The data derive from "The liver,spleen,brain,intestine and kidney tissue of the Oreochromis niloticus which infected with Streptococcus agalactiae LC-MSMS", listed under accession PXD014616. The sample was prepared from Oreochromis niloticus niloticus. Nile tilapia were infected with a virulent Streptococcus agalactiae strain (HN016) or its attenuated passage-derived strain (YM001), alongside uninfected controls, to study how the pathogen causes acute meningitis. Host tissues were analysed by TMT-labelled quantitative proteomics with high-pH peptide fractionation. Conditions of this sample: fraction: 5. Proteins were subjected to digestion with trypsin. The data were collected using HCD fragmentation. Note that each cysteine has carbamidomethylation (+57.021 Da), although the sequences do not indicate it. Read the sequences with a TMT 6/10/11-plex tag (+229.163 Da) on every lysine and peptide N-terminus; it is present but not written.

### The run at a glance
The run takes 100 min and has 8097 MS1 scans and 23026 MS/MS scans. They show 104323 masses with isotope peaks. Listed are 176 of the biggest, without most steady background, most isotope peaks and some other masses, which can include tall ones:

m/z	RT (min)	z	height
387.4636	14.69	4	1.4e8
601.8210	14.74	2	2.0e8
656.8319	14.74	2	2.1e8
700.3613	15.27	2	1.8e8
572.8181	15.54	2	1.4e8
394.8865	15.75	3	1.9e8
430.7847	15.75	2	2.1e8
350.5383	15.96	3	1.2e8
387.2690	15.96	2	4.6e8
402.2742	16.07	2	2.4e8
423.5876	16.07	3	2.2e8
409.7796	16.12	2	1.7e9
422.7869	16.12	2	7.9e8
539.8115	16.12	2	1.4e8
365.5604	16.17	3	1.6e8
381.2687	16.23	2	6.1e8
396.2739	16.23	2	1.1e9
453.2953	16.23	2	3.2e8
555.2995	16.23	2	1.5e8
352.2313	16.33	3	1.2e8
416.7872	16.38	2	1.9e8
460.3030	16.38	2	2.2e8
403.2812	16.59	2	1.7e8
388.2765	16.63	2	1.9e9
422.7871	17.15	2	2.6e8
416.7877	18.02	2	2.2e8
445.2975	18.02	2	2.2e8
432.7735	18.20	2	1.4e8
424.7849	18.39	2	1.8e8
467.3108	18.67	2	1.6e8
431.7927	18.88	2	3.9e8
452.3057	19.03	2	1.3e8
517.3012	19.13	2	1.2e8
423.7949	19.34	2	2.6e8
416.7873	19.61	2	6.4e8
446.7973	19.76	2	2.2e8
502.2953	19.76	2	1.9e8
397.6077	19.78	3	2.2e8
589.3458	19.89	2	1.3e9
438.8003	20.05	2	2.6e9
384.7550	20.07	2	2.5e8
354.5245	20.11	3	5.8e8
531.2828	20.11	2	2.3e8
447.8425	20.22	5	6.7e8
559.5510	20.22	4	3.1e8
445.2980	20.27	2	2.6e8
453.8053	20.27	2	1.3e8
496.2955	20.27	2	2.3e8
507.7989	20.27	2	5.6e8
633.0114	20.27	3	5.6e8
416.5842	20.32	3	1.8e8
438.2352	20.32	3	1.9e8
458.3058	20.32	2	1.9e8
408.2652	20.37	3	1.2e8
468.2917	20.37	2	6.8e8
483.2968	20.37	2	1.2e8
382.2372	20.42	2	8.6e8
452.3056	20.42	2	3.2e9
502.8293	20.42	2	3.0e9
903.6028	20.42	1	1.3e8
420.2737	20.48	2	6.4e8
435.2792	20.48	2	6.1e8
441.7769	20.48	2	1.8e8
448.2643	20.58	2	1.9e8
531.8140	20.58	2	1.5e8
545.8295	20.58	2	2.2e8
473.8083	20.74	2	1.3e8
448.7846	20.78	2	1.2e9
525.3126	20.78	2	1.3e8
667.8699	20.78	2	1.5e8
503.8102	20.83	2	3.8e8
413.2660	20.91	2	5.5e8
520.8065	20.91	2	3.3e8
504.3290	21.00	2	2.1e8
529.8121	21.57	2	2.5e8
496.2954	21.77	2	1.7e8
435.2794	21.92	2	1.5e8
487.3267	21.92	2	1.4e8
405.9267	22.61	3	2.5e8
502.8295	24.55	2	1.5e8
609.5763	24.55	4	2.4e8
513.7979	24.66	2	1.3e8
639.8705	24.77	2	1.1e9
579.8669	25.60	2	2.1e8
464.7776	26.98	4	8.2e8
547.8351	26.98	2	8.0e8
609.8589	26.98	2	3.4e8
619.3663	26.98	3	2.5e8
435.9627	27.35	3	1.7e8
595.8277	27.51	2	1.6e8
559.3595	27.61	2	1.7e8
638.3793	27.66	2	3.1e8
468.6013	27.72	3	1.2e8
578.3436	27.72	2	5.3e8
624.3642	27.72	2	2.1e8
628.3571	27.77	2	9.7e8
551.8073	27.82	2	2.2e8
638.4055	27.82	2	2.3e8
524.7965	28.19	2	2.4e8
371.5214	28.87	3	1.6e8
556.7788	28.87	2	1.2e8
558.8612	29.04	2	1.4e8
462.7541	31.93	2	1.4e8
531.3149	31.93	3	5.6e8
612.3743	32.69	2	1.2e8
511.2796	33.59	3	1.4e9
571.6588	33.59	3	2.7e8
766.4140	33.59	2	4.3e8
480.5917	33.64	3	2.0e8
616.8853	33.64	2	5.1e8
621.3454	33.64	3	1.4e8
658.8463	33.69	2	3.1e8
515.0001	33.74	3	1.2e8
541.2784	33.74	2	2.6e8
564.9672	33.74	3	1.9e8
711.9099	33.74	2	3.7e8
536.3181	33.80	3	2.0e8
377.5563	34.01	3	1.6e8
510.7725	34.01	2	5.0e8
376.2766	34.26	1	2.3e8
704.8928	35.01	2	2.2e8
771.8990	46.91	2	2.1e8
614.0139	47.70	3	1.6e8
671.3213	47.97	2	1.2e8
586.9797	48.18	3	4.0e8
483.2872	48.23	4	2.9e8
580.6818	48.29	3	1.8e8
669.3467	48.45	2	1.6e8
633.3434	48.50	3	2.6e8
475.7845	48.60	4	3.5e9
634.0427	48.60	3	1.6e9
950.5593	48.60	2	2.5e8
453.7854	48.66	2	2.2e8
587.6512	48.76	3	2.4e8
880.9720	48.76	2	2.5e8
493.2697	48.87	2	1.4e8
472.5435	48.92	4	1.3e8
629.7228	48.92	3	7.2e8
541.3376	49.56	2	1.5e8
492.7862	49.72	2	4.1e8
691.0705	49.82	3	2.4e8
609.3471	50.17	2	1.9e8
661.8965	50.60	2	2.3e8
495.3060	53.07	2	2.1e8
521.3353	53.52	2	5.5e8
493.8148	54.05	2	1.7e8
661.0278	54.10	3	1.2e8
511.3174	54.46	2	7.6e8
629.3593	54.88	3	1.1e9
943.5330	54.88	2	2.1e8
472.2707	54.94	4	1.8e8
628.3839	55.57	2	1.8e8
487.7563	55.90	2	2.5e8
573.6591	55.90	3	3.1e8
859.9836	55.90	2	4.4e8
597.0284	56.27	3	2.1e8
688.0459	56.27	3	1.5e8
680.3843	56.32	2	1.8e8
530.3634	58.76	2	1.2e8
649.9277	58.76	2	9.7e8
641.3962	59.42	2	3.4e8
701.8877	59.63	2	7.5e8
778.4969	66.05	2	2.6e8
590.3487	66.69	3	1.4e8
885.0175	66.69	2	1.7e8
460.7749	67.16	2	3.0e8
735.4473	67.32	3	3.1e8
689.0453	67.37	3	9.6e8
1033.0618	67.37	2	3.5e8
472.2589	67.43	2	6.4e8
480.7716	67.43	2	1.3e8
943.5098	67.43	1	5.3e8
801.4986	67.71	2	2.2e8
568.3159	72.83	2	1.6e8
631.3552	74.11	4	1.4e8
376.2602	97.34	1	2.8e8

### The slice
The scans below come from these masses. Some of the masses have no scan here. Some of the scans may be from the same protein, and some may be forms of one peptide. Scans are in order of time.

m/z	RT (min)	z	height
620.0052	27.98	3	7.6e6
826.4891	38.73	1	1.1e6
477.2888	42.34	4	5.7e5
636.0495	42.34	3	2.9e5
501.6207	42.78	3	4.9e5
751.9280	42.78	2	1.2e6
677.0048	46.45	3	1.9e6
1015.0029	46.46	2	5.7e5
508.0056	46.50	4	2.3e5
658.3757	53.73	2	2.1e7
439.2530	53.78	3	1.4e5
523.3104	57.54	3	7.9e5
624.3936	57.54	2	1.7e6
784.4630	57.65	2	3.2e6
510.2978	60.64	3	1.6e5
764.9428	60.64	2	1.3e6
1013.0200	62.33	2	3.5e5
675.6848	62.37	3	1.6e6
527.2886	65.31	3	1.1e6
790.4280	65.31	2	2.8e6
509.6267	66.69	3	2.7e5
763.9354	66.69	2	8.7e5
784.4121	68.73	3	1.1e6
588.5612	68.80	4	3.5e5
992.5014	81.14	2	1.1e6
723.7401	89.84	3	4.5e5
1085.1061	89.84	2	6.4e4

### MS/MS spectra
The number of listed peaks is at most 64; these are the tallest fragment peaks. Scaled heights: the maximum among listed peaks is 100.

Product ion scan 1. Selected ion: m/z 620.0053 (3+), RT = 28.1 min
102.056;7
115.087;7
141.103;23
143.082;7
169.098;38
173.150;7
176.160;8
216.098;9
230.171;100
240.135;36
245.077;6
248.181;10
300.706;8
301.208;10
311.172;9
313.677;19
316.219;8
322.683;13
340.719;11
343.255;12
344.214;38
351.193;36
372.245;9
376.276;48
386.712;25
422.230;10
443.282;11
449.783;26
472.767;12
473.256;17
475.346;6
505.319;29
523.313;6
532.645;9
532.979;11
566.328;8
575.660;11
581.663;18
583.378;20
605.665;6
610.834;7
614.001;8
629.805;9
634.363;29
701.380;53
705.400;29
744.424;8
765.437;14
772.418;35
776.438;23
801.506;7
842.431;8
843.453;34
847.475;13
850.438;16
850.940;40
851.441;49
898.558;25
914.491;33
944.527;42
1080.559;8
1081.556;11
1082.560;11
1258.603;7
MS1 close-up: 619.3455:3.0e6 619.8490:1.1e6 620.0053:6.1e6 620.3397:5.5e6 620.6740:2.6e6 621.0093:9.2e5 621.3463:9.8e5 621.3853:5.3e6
Top hit: unassigned

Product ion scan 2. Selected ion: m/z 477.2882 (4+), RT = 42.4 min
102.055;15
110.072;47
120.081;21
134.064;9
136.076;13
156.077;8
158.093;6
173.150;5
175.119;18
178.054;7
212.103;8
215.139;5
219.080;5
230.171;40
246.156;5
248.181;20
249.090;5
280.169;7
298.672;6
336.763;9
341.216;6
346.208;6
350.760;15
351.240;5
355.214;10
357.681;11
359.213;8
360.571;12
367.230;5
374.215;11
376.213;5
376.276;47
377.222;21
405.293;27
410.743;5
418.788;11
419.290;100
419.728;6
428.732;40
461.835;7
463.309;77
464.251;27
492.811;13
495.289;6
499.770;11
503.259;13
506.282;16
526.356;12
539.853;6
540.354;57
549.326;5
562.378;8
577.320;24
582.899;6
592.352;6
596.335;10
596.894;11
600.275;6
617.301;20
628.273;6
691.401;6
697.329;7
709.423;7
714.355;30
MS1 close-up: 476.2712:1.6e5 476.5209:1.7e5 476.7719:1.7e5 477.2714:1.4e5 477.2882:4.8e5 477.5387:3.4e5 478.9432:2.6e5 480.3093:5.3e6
Top hit: KIHIELPNEQAR [99%]
From: 26S proteasome regulatory subunit 10B (PSMC6, A0A669CWI7)
What each peak is: Imm-E at 102.055, Imm-H at 110.072, y_1-NH3 at 158.093, y_1 at 175.119, tag ion at 230.171, y_2 at 246.156, b_2++ at 350.760, y_6++ at 357.681, b_5+++ at 360.571, y_3 at 374.215, b_3++ at 419.290, y_4 at 503.259, b_5++ at 540.354, b_6++ at 596.894, y_5-NH3 at 600.275, y_5 at 617.301, y_6-NH3 at 697.329, y_6 at 714.355
Probable co-eluting peptide: HGATIM[Oxidation]AAVGDAVSK (4+, m/z 476.27): y_1 at 376.276, y_2 at 463.309, b_3 at 495.289, y_3 at 562.378, b_4 at 596.335, b_5 at 709.423

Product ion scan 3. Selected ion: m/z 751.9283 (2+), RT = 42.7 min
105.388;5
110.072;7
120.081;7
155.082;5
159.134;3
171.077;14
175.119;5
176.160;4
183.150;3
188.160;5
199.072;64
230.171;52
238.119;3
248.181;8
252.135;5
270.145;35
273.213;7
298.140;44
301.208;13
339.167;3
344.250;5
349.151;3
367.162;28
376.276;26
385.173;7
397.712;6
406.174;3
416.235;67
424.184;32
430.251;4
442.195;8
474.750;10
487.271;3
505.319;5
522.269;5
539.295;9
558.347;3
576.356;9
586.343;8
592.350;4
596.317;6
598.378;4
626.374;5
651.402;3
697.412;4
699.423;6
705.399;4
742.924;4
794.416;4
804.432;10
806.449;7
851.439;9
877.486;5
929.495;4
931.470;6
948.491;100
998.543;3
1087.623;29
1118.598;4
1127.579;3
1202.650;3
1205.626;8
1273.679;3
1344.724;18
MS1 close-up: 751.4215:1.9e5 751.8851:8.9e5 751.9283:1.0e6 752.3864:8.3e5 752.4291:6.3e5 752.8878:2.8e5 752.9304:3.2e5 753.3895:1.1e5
Top hit: ADPLATEAEK [99%]
From: 10-formyltetrahydrofolate dehydrogenase (ALDH1L1, A0A669CNF8)
What each peak is: tag ion at 230.171, a_1 at 273.213, b_1 at 301.208, y_1 at 376.276, b_2 at 416.235, y_7-NH3++ at 487.271, y_2 at 505.319, y_3-H2O at 558.347, y_3 at 576.356, a_4 at 598.378, b_4 at 626.374, b_5 at 697.412, y_4 at 705.399, precursor-H2O++ at 742.924, y_5 at 806.449, y_6 at 877.486, b_8 at 998.543, y_8 at 1087.623, b_9 at 1127.579, y_9 at 1202.650

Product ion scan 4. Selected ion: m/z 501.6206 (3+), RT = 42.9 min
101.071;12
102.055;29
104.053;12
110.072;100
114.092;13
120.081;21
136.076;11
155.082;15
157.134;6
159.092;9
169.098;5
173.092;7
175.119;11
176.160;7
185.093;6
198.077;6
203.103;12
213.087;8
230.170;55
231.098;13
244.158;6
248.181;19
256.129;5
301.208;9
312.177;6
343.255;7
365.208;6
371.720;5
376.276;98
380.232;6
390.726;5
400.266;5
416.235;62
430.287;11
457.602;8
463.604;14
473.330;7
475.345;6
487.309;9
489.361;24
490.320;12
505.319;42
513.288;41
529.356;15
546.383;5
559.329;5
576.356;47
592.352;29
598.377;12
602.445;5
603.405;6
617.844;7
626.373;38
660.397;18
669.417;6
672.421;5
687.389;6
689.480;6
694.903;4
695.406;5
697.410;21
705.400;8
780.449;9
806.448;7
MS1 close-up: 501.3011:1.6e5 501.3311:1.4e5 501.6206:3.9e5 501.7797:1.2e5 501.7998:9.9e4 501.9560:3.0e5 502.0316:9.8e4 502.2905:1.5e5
The same neutral mass as scan 3, at another charge and at about the same time. Shared peaks include that scan's b_2, b_4, b_5, y_1, y_2, y_3, y_4 and y_5.
Top hit: ADPLATEAEK [99%]
From: 10-formyltetrahydrofolate dehydrogenase (ALDH1L1, A0A669CNF8)
What each peak is: Imm-E at 102.055, tag ion at 230.170, y_2-H2O++ at 244.158, b_1 at 301.208, y_1 at 376.276, b_2 at 416.235, y_2-H2O at 487.309, y_2 at 505.319, b_3 at 513.288, y_3-NH3 at 559.329, y_3 at 576.356, a_4 at 598.377, b_4 at 626.373, a_5 at 669.417, y_4-H2O at 687.389, b_5 at 697.410, y_4 at 705.400, b_6-H2O at 780.449, y_5 at 806.448

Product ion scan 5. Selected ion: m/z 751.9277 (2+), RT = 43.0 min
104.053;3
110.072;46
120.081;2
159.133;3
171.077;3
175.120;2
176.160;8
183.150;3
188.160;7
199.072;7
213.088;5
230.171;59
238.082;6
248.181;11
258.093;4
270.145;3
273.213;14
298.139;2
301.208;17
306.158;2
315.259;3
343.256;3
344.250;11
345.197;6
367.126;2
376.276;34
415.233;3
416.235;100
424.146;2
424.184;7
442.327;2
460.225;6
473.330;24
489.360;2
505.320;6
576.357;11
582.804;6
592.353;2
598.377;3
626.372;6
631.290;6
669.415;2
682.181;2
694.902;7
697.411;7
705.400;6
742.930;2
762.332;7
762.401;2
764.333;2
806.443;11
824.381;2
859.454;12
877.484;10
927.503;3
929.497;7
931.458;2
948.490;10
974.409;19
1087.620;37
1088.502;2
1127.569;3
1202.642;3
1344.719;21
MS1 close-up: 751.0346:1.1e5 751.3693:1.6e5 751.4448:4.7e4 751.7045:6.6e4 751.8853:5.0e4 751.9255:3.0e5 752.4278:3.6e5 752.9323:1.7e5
Same neutral mass as scan 4, in a different charge state and at about the same time. The peaks in common include scan 4's b_2, b_4, b_5, y_1, y_2, y_3, y_4 and y_5.
Top hit: ADPLATEAEK [99%]
From: 10-formyltetrahydrofolate dehydrogenase (ALDH1L1, A0A669CNF8)
What each peak is: internal-DP at 213.088, tag ion at 230.171, a_1 at 273.213, b_1 at 301.208, y_1 at 376.276, b_2 at 416.235, y_2 at 505.320, y_3 at 576.357, a_4 at 598.377, b_4 at 626.372, a_5 at 669.415, b_5 at 697.411, y_4 at 705.400, precursor-H2O++ at 742.930, y_5 at 806.443, y_6 at 877.484, b_7 at 927.503, y_8 at 1087.620, y_9 at 1202.642
Probable co-eluting peptide: DDGNMPDIPAHPCEPK (3+, m/z 751.04): b_2 at 460.225, y_2 at 473.330, b_4 at 631.290, b_5 at 762.332, y_4 at 762.401, y_5 at 859.454, b_7 at 974.409

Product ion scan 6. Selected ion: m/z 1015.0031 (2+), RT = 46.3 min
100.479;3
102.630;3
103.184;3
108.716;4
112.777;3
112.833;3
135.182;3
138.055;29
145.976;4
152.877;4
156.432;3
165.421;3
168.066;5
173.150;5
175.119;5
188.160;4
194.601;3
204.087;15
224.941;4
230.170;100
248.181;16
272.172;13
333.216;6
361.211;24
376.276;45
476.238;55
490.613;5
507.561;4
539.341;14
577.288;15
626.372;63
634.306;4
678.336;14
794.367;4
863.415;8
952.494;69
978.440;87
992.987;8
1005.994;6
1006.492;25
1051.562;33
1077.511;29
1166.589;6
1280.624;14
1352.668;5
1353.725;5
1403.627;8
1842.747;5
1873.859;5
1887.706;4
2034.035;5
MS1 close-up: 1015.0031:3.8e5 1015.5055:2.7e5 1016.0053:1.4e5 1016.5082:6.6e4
Top hit: MDTTANDVPNDSYK [99%]
From: Protein disulfide-isomerase A4 (PDIA4, I3KAI2)
What each peak is: tag ion at 230.170, a_1 at 333.216, b_1 at 361.211, y_1 at 376.276, b_2 at 476.238, y_2 at 539.341, b_3 at 577.288, y_3 at 626.372, b_4 at 678.336, b_6 at 863.415, y_6 at 952.494, b_7 at 978.440, precursor-H2O++ at 1005.994, precursor-NH3++ at 1006.492, y_7 at 1051.562, b_8 at 1077.511, y_8 at 1166.589, y_9 at 1280.624, b_11 at 1403.627

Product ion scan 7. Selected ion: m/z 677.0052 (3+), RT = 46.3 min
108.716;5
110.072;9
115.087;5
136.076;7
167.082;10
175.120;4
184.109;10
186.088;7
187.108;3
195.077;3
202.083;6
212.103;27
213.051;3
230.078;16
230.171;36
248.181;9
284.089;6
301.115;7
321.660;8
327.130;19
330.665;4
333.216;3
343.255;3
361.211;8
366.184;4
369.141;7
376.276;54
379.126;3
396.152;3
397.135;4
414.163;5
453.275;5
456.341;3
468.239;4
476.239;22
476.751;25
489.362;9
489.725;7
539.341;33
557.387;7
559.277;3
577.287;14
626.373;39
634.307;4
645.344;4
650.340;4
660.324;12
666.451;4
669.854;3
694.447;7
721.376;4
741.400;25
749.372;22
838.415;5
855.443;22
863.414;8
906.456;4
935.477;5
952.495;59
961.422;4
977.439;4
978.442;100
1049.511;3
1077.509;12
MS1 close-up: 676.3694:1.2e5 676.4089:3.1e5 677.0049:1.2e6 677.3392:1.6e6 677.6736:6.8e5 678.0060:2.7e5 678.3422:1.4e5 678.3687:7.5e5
The same neutral mass as scan 6, at another charge and at about the same time. Shared peaks include that scan's b_3, b_6, b_7, b_8, y_1, y_2, y_3 and y_6.
Top hit: MDTTANDVPNDSYK [99%]
From: Protein disulfide-isomerase A4 (PDIA4, I3KAI2)
What each peak is: Imm-Y at 136.076, internal-PN-CO at 184.109, internal-AN at 186.088, internal-ND-CO at 202.083, internal-PN at 212.103, internal-ND at 230.078, tag ion at 230.171, internal-AND at 301.115, internal-PND at 327.130, a_1 at 333.216, b_1 at 361.211, y_1 at 376.276, internal-PNDS at 414.163, y_6-NH3++ at 468.239, b_2 at 476.239, y_6++ at 476.751, y_2 at 539.341, b_3-H2O at 559.277, b_3 at 577.287, y_3 at 626.373, b_4-H2O at 660.324, a_5 at 721.376, y_4 at 741.400, b_5 at 749.372, y_5-NH3 at 838.415, y_5 at 855.443, b_6 at 863.414, y_6-NH3 at 935.477, y_6 at 952.495, b_7-NH3 at 961.422, b_7 at 978.442, a_8 at 1049.511, b_8 at 1077.509

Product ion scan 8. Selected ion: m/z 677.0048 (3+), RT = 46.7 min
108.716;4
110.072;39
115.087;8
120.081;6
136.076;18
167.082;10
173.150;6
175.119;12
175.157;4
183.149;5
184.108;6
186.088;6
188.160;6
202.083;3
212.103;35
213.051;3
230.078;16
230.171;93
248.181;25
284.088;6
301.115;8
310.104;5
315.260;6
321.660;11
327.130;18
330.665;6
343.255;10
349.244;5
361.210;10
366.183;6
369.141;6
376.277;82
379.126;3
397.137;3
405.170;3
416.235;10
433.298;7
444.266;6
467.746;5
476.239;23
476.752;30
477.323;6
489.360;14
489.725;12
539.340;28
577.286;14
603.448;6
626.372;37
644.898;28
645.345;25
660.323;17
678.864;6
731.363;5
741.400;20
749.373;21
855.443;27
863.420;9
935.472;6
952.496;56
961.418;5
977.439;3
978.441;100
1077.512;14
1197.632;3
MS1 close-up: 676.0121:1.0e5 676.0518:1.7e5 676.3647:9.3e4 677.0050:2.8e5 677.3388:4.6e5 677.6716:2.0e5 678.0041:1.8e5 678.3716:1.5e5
Same neutral mass as scan 6, at another charge and at about the same time. Shared peaks include scan 6's b_3, b_6, b_7, b_8, y_1, y_2, y_3 and y_6.
Top hit: MDTTANDVPNDSYK [99%]
From: Protein disulfide-isomerase A4 (PDIA4, I3KAI2)
What each peak is: Imm-Y at 136.076, internal-PN-CO at 184.108, internal-AN at 186.088, internal-ND-CO at 202.083, internal-PN at 212.103, internal-ND at 230.078, tag ion at 230.171, internal-AND at 301.115, internal-PND at 327.130, b_1 at 361.210, y_1 at 376.277, y_6-H2O++ at 467.746, b_2 at 476.239, y_6++ at 476.752, y_2 at 539.340, b_3 at 577.286, y_3 at 626.372, b_4-H2O at 660.323, b_5-H2O at 731.363, y_4 at 741.400, b_5 at 749.373, y_5 at 855.443, b_6 at 863.420, y_6-NH3 at 935.472, y_6 at 952.496, b_7-NH3 at 961.418, b_7 at 978.441, b_8 at 1077.512

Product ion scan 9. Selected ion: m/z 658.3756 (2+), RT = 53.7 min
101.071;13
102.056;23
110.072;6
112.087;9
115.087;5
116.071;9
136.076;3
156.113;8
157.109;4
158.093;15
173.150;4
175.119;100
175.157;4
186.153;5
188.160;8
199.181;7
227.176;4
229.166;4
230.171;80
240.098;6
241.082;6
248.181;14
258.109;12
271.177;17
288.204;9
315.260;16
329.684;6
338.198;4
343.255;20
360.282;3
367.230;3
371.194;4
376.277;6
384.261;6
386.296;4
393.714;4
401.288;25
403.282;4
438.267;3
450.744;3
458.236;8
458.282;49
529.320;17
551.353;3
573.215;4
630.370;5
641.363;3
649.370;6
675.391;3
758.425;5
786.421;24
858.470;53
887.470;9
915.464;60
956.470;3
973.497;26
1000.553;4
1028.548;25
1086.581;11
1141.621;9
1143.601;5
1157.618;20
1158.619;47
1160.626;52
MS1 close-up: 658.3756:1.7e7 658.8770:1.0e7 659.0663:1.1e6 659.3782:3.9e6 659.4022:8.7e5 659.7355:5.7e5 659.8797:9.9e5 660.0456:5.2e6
Top hit: LDAEQELIR [99%]
From: Twinfilin-1 (TWF1, I3JQ43)
What each peak is: Imm-Q at 101.071, Imm-E at 102.056, Imm-R-NH3 at 112.087, y_1-H2O at 157.109, y_1-NH3 at 158.093, y_1 at 175.119, internal-LI-CO at 199.181, internal-LI at 227.176, tag ion at 230.171, internal-EQ-H2O at 240.098, internal-EQ at 258.109, y_2-NH3 at 271.177, y_2 at 288.204, a_1 at 315.260, b_1 at 343.255, internal-QEL at 371.194, y_3-NH3 at 384.261, y_3 at 401.288, b_2 at 458.282, b_3 at 529.320, y_5-NH3 at 641.363, precursor-H2O++ at 649.370, a_5 at 758.425, b_5 at 786.421, y_7 at 858.470, a_6 at 887.470, b_6 at 915.464, y_8-NH3 at 956.470, y_8 at 973.497, a_7 at 1000.553, b_7 at 1028.548

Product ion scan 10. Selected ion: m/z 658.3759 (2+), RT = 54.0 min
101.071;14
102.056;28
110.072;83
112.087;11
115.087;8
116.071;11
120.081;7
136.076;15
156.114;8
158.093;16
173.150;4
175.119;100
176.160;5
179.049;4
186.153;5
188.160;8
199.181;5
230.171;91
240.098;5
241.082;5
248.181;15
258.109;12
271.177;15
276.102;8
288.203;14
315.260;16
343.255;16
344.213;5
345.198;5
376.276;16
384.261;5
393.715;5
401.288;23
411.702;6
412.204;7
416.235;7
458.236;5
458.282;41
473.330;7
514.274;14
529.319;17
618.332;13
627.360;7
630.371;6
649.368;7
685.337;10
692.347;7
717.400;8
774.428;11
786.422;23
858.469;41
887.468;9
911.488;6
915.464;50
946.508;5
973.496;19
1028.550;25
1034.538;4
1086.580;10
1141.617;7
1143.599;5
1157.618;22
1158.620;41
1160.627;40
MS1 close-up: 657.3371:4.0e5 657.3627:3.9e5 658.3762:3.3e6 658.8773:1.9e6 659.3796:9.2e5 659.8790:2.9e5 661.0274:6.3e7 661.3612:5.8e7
Same precursor as scan 9 and at about the same time. Recurring here: scan 9's b_5, b_6, b_7, y_1, y_2, y_3, y_7 and y_8.
Top hit: LDAEQELIR [99%]
From: Twinfilin-1 (TWF1, I3JQ43)
What each peak is: Imm-Q at 101.071, Imm-E at 102.056, Imm-R-NH3 at 112.087, y_1-NH3 at 158.093, y_1 at 175.119, tag ion at 230.171, internal-EQ-H2O at 240.098, internal-EQ at 258.109, y_2-NH3 at 271.177, y_2 at 288.203, a_1 at 315.260, b_1 at 343.255, y_3-NH3 at 384.261, y_3 at 401.288, b_2 at 458.282, b_3 at 529.319, precursor-H2O++ at 649.368, b_5 at 786.422, y_7 at 858.469, a_6 at 887.468, b_6 at 915.464, y_8 at 973.496, b_7 at 1028.550

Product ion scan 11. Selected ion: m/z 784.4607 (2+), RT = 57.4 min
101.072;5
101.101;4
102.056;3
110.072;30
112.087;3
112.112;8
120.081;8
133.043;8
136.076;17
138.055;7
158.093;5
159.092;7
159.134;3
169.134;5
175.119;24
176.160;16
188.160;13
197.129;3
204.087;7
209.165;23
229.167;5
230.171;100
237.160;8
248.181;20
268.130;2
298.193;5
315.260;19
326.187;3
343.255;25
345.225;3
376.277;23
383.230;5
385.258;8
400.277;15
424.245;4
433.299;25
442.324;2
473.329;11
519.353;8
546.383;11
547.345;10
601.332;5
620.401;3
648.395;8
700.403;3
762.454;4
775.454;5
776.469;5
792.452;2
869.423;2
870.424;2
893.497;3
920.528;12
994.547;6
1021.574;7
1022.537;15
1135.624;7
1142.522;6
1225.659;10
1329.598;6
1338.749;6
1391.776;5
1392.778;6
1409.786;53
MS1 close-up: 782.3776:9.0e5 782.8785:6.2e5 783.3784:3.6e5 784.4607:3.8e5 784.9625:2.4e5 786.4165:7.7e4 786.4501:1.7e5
Top hit: LGFTGSTEIGK [99%]
From: 10-formyltetrahydrofolate dehydrogenase (ALDH1L1, A0A669CNF8)
What each peak is: Imm-E at 102.056, Imm-F at 120.081, tag ion at 230.171, a_1 at 315.260, b_1 at 343.255, y_1 at 376.277, b_2 at 400.277, y_2 at 433.299, a_3 at 519.353, y_3 at 546.383, b_3 at 547.345, a_4 at 620.401, b_4 at 648.395, precursor-H2O++ at 775.454, y_5 at 776.469, b_6 at 792.452, b_7 at 893.497, y_7 at 920.528, a_8 at 994.547, y_8 at 1021.574, b_8 at 1022.537, b_9 at 1135.624, y_10 at 1225.659

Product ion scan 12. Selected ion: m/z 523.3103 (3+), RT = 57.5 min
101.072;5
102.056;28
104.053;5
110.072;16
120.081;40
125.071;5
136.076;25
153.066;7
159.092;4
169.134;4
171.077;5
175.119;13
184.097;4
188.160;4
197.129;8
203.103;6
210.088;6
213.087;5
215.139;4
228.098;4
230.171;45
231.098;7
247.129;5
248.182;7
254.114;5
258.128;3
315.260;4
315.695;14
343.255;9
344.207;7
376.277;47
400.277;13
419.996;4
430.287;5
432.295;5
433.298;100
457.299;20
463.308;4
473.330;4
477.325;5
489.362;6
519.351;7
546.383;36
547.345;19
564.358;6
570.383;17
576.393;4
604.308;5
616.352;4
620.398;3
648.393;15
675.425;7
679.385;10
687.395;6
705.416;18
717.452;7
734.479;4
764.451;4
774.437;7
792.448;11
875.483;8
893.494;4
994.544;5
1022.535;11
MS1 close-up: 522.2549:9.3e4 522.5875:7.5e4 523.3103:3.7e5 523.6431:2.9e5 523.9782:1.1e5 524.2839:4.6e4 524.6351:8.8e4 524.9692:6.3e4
The same neutral mass as scan 11, at another charge and at about the same time. The peaks in common include that scan's b_3, b_4, b_6, b_7, b_8, y_1, y_2 and y_3.
Top hit: LGFTGSTEIGK [99%]
From: 10-formyltetrahydrofolate dehydrogenase (ALDH1L1, A0A669CNF8)
What each peak is: Imm-E at 102.056, Imm-F at 120.081, internal-TE-CO at 203.103, internal-TE-H2O at 213.087, tag ion at 230.171, internal-TE at 231.098, a_1 at 315.260, b_1 at 343.255, y_1 at 376.277, b_2 at 400.277, y_2 at 433.298, a_3 at 519.351, y_3 at 546.383, b_3 at 547.345, a_4 at 620.398, b_4 at 648.393, y_4 at 675.425, b_5 at 705.416, a_6 at 764.451, b_6-H2O at 774.437, b_6 at 792.448, b_7-H2O at 875.483, b_7 at 893.494, a_8 at 994.544, b_8 at 1022.535

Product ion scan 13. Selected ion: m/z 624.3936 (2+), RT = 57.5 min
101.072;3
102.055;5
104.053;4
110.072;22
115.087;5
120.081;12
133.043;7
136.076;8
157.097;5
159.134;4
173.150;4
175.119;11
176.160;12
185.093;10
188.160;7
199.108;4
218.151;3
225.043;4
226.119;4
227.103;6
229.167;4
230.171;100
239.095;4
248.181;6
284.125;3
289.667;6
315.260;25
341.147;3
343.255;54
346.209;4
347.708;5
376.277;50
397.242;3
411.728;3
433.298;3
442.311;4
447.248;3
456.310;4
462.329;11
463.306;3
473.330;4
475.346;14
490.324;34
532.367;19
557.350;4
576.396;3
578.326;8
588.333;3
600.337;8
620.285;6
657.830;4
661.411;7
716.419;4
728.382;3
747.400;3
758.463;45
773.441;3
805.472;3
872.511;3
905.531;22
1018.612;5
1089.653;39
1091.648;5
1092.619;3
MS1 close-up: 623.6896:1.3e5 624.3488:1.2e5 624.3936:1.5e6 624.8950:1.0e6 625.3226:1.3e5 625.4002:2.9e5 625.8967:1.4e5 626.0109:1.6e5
Top hit: LFPEGVK [99%]
From: 10-formyltetrahydrofolate dehydrogenase (ALDH1L1, A0A669CNF8)
What each peak is: Imm-E at 102.055, Imm-F at 120.081, internal-GV at 157.097, internal-PE-CO at 199.108, internal-PE at 227.103, tag ion at 230.171, internal-PEG at 284.125, a_1 at 315.260, b_1 at 343.255, y_1 at 376.277, a_2 at 462.329, y_2 at 475.346, b_2 at 490.324, y_3 at 532.367, y_4 at 661.411, b_4 at 716.419, y_5 at 758.463, b_5 at 773.441, b_6 at 872.511, y_6 at 905.531

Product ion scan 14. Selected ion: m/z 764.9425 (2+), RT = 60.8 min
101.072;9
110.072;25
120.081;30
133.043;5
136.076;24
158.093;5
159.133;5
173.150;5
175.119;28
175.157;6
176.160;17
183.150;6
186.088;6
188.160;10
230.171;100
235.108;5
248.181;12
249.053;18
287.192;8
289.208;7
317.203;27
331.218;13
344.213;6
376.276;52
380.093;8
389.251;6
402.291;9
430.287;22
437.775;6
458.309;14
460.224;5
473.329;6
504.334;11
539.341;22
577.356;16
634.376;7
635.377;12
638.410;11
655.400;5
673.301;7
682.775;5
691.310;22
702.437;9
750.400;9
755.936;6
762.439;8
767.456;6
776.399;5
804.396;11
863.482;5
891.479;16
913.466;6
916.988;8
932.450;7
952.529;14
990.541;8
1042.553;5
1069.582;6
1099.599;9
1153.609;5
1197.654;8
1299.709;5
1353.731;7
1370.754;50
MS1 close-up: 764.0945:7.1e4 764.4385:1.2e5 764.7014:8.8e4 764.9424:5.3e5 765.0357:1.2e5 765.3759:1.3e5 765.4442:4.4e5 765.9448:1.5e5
Top hit: SLFGQEVYK [99%]
From: 10-formyltetrahydrofolate dehydrogenase (ALDH1L1, A0A669CNF8)
What each peak is: Imm-Q at 101.072, Imm-F at 120.081, Imm-Y at 136.076, tag ion at 230.171, a_1 at 289.208, b_1 at 317.203, y_1 at 376.276, a_2 at 402.291, b_2 at 430.287, y_2 at 539.341, b_3 at 577.356, b_4 at 634.376, y_3 at 638.410, precursor-H2O++ at 755.936, b_5 at 762.439, y_4 at 767.456, a_6 at 863.482, b_6 at 891.479, y_6 at 952.529, b_7 at 990.541, y_7 at 1099.599, b_8 at 1153.609

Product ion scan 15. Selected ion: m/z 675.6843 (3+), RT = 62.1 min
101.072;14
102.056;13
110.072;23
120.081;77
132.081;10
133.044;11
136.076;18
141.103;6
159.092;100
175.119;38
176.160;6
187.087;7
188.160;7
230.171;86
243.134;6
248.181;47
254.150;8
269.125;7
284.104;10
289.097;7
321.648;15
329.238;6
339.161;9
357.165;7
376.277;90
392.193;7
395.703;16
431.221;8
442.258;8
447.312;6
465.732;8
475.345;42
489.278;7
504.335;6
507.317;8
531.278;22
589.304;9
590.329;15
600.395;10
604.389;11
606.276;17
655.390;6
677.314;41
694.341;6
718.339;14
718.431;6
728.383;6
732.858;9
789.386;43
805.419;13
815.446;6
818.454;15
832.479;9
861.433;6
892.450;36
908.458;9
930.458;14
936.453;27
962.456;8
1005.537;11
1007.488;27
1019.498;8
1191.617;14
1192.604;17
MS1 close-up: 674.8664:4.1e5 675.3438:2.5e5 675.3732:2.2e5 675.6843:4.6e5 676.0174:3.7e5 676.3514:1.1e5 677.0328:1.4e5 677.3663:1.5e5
Top hit: TEEEAFAWNNEVK [99%]
From: aldehyde dehydrogenase (NAD(+)) (ALDH7A1, I3KYC1)
What each peak is: Imm-E at 102.056, Imm-F at 120.081, Imm-W at 159.092, tag ion at 230.171, y_1 at 376.277, y_2 at 475.345, b_3 at 589.304, y_3 at 604.389, y_4 at 718.431, b_5 at 789.386, y_5-NH3 at 815.446, y_5 at 832.479, a_6 at 908.458, b_6 at 936.453, b_7 at 1007.488

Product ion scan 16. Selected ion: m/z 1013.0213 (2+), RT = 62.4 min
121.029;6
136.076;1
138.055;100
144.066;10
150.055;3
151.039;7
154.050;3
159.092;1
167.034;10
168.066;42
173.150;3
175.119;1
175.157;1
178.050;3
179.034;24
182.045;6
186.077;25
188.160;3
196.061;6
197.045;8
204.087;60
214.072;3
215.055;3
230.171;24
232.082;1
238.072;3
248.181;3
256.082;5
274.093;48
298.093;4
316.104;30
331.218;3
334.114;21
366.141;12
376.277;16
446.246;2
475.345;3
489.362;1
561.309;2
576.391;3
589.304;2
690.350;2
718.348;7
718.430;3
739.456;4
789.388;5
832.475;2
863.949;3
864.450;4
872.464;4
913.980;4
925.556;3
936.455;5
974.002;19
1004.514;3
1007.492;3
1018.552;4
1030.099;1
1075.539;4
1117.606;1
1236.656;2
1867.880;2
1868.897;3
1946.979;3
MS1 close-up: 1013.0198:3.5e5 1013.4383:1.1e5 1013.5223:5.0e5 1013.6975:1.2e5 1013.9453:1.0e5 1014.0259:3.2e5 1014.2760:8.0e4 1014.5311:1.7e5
Same neutral mass as scan 15, in a different charge state and at about the same time. The peaks in common include scan 15's b_3, b_5, b_6, b_7, y_1, y_2, y_4 and y_5.
Top hit: TEEEAFAWNNEVK [90%]
From: aldehyde dehydrogenase (NAD(+)) (ALDH7A1, I3KYC1)
What each peak is: Imm-W at 159.092, tag ion at 230.171, b_1 at 331.218, y_1 at 376.277, y_2 at 475.345, a_3 at 561.309, b_3 at 589.304, a_4 at 690.350, b_4 at 718.348, y_4 at 718.430, b_5 at 789.388, y_5 at 832.475, b_6 at 936.455, precursor-NH3++ at 1004.514, b_7 at 1007.492, y_6 at 1018.552, y_8 at 1236.656

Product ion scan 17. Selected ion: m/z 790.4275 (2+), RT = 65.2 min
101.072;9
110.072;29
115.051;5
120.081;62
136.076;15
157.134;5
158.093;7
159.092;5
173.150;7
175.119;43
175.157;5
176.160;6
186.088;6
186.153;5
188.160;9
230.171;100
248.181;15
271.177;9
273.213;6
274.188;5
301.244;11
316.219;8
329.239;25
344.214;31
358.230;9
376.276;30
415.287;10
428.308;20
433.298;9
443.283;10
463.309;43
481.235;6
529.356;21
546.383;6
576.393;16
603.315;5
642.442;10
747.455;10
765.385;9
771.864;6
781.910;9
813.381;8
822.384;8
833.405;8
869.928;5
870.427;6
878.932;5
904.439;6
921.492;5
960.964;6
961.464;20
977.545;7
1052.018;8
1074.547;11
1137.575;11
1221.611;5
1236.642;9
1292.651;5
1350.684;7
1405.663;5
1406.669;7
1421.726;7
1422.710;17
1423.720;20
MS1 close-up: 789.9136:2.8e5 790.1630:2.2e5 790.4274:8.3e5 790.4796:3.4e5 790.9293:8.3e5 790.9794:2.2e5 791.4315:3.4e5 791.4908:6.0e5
Top hit: NVCTEAGLFAIR [99%]
From: 26S proteasome regulatory subunit 10B (PSMC6, A0A669CWI7)
What each peak is: Imm-F at 120.081, y_1-NH3 at 158.093, y_1 at 175.119, tag ion at 230.171, y_2-NH3 at 271.177, a_1 at 316.219, b_1 at 344.214, a_2 at 415.287, b_2 at 443.283, b_3 at 603.315, y_7 at 747.455, precursor-NH3++ at 781.910, b_5 at 833.405, b_6 at 904.439, b_7 at 961.464, y_9 at 977.545, b_8 at 1074.547, y_10 at 1137.575, b_9 at 1221.611, y_11 at 1236.642, b_10 at 1292.651

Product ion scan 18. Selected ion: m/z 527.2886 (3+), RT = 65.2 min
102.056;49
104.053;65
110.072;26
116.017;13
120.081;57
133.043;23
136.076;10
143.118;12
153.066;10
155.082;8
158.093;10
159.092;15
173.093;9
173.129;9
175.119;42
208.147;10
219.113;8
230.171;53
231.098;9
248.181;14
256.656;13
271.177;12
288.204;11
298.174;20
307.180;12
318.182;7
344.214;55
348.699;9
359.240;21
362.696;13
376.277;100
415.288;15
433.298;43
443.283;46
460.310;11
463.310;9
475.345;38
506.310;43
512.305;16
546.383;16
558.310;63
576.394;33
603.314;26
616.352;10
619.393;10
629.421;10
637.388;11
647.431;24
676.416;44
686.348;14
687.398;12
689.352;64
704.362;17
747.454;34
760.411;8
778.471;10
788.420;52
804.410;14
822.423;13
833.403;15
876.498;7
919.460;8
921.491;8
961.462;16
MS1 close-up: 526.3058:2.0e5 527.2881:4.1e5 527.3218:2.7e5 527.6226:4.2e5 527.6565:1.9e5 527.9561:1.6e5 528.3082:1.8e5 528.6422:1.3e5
The same neutral mass as scan 17, at another charge and at about the same time. Shared peaks include scan 17's b_1, b_2, b_3, b_5, b_7, y_1 and y_7.
Top hit: NVCTEAGLFAIR [99%]
From: 26S proteasome regulatory subunit 10B (PSMC6, A0A669CWI7)
What each peak is: Imm-E at 102.056, Imm-F at 120.081, Imm-C(cam) at 133.043, y_1-NH3 at 158.093, y_1 at 175.119, tag ion at 230.171, y_2-NH3 at 271.177, y_2 at 288.204, internal-GLF at 318.182, b_1 at 344.214, y_3 at 359.240, a_2 at 415.288, b_2 at 443.283, y_4 at 506.310, b_3 at 603.314, y_5 at 619.393, y_6 at 676.416, b_4-H2O at 686.348, b_4 at 704.362, y_7 at 747.454, b_5 at 833.403, y_8 at 876.498, b_7 at 961.462

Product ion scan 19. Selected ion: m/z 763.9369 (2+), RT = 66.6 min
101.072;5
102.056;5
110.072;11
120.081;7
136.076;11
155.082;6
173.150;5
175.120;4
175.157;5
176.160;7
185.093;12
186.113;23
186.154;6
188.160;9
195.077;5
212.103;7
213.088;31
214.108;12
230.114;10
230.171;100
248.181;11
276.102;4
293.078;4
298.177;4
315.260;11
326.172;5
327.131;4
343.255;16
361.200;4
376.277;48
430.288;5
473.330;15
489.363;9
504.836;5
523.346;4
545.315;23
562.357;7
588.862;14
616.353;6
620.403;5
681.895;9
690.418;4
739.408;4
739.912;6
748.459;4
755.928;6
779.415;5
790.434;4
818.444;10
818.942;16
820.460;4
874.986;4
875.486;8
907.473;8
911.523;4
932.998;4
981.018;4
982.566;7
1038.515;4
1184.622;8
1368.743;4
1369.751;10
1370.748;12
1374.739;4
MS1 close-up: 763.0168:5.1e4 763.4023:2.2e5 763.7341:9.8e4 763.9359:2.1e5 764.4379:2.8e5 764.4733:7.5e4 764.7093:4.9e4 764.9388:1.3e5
Top hit: ISDAYQMLK [99%]
From: Golgi associated, gamma adaptin ear containing, ARF binding protein 1 (GGA1, A0A669DPB1)
What each peak is: Imm-Q at 101.072, Imm-Y at 136.076, tag ion at 230.171, a_1 at 315.260, b_1 at 343.255, y_1 at 376.277, b_2 at 430.288, y_2 at 489.363, b_3 at 545.315, b_4 at 616.353, y_3 at 620.403, y_4 at 748.459, b_5 at 779.415, b_6 at 907.473, y_5 at 911.523, y_6 at 982.566, b_7 at 1038.515, y_8 at 1184.622

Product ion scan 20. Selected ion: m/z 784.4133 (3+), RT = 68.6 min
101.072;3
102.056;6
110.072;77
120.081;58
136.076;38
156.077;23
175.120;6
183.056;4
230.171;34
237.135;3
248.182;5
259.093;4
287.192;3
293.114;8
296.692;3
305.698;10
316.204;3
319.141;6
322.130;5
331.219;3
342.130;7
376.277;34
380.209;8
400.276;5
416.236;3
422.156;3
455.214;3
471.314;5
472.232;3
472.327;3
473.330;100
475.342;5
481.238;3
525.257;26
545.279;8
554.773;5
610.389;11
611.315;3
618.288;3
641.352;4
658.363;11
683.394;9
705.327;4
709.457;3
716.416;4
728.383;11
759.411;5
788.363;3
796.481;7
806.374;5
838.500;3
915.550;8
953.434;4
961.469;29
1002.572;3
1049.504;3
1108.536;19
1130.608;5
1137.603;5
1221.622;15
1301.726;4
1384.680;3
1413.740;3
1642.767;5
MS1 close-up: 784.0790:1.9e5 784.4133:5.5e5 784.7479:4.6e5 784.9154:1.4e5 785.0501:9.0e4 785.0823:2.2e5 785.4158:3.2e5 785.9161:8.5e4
Top hit: GEELTSDFLYEEVHPK [99%]
From: Twinfilin-1 (TWF1, I3JQ43)
What each peak is: Imm-E at 102.056, Imm-H at 110.072, Imm-F at 120.081, Imm-Y at 136.076, tag ion at 230.171, internal-VH at 237.135, internal-EE at 259.093, b_1 at 287.192, internal-YE at 293.114, y_3++ at 305.698, y_1 at 376.277, b_2 at 416.236, internal-YEE at 422.156, y_2 at 473.330, b_3 at 545.279, y_3 at 610.389, b_4 at 658.363, y_4 at 709.457, b_5 at 759.411, y_5 at 838.500, b_7 at 961.469, b_8 at 1108.536, y_7 at 1130.608, b_9 at 1221.622, b_10 at 1384.680, b_12 at 1642.767

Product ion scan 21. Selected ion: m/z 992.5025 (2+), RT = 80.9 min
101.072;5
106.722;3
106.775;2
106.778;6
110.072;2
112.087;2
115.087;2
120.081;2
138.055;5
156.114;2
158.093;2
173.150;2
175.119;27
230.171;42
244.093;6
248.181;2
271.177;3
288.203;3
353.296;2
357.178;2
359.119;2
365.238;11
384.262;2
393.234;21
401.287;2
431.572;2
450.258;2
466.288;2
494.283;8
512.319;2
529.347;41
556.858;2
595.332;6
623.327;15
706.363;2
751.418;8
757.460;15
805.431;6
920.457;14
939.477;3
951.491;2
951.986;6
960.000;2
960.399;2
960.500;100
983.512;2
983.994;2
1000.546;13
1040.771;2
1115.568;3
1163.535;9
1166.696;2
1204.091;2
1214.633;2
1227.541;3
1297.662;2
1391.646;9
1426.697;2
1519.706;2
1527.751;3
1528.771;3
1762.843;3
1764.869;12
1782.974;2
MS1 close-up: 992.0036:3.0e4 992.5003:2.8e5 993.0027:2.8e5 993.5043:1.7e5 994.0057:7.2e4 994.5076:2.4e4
Top hit: unassigned

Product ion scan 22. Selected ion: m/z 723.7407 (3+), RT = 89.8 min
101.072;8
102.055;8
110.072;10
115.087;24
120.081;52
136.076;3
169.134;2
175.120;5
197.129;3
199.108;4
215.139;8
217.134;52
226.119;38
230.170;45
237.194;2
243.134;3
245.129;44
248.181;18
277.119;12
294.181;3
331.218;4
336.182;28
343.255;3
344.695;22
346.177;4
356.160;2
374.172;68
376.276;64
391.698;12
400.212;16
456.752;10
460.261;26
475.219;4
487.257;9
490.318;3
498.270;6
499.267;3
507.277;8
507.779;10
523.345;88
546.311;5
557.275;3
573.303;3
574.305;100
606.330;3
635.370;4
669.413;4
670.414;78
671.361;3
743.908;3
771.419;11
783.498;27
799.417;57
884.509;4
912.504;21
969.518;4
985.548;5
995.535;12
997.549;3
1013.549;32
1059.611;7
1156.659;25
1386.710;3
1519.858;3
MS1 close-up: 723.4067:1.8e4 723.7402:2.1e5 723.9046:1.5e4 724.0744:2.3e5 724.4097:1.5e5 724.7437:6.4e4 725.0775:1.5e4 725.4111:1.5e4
Top hit: TENPQLTPFEIFFK [99%]
From: 5'-nucleotidase (NT5C3B, A0A669F1C7)
What each peak is: Imm-Q at 101.072, Imm-E at 102.055, Imm-F at 120.081, internal-LT-H2O at 197.129, internal-TP at 199.108, internal-LT at 215.139, internal-PF-CO at 217.134, internal-PQ at 226.119, tag ion at 230.170, internal-EI at 243.134, internal-PF at 245.129, internal-FE at 277.119, b_1 at 331.218, internal-TPF at 346.177, internal-PFE-H2O at 356.160, internal-PFE at 374.172, y_1 at 376.276, b_2 at 460.261, internal-TPFE at 475.219, internal-PFEI at 487.257, y_2 at 523.345, a_3 at 546.311, b_3-NH3 at 557.275, b_3 at 574.305, y_3 at 670.414, b_4 at 671.361, a_5 at 771.419, y_4 at 783.498, b_5 at 799.417, a_6 at 884.509, b_6 at 912.504, a_7 at 985.548, b_7-H2O at 995.535, b_7 at 1013.549, y_6 at 1059.611, y_7 at 1156.659, b_10 at 1386.710

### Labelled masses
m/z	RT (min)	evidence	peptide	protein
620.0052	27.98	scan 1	not assigned	-
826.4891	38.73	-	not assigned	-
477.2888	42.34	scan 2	KIHIELPNEQAR	PSMC6
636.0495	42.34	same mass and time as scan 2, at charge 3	KIHIELPNEQAR	PSMC6
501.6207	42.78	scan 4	ADPLATEAEK	ALDH1L1
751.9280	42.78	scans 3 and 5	ADPLATEAEK	ALDH1L1
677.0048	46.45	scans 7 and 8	MDTTANDVPNDSYK	PDIA4
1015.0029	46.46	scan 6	MDTTANDVPNDSYK	PDIA4
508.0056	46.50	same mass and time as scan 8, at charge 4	MDTTANDVPNDSYK	PDIA4
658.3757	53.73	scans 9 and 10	LDAEQELIR	TWF1
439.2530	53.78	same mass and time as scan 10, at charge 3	LDAEQELIR	TWF1
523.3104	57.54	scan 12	LGFTGSTEIGK	ALDH1L1
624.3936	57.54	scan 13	LFPEGVK	ALDH1L1
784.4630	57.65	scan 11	LGFTGSTEIGK	ALDH1L1
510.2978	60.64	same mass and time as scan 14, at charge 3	SLFGQEVYK	ALDH1L1
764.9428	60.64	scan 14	SLFGQEVYK	ALDH1L1
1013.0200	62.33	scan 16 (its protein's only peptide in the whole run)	TEEEAFAWNNEVK	ALDH7A1 (rests on one peptide)
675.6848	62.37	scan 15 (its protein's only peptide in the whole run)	TEEEAFAWNNEVK	ALDH7A1 (rests on one peptide)
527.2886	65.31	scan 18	NVCTEAGLFAIR	PSMC6
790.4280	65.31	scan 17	NVCTEAGLFAIR	PSMC6
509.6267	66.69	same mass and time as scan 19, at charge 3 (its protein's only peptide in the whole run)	ISDAYQMLK	GGA1 (rests on one peptide)
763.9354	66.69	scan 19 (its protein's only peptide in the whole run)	ISDAYQMLK	GGA1 (rests on one peptide)
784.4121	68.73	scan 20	GEELTSDFLYEEVHPK	TWF1
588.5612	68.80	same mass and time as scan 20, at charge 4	GEELTSDFLYEEVHPK	TWF1
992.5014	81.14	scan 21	not assigned	-
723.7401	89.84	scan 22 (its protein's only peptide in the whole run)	TENPQLTPFEIFFK	NT5C3B (rests on one peptide)
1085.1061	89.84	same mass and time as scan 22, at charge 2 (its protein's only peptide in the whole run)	TENPQLTPFEIFFK	NT5C3B (rests on one peptide)

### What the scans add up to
- Scans 2, 17 and 18: 2 peptides of 26S proteasome regulatory subunit 10B (PSMC6, A0A669CWI7). These scans cover residues 344-355 and 391-402 of its 435 residues.
- Scans 3, 4, 5, 11, 12, 13 and 14: 4 peptides of 10-formyltetrahydrofolate dehydrogenase (ALDH1L1, A0A669CNF8). These scans cover residues 26-34, 56-65, 185-191 and 661-671 of its 906 residues.
- Scans 9, 10 and 20: 2 peptides of Twinfilin-1 (TWF1, I3JQ43). These scans cover residues 174-182 and 269-284 of its 318 residues.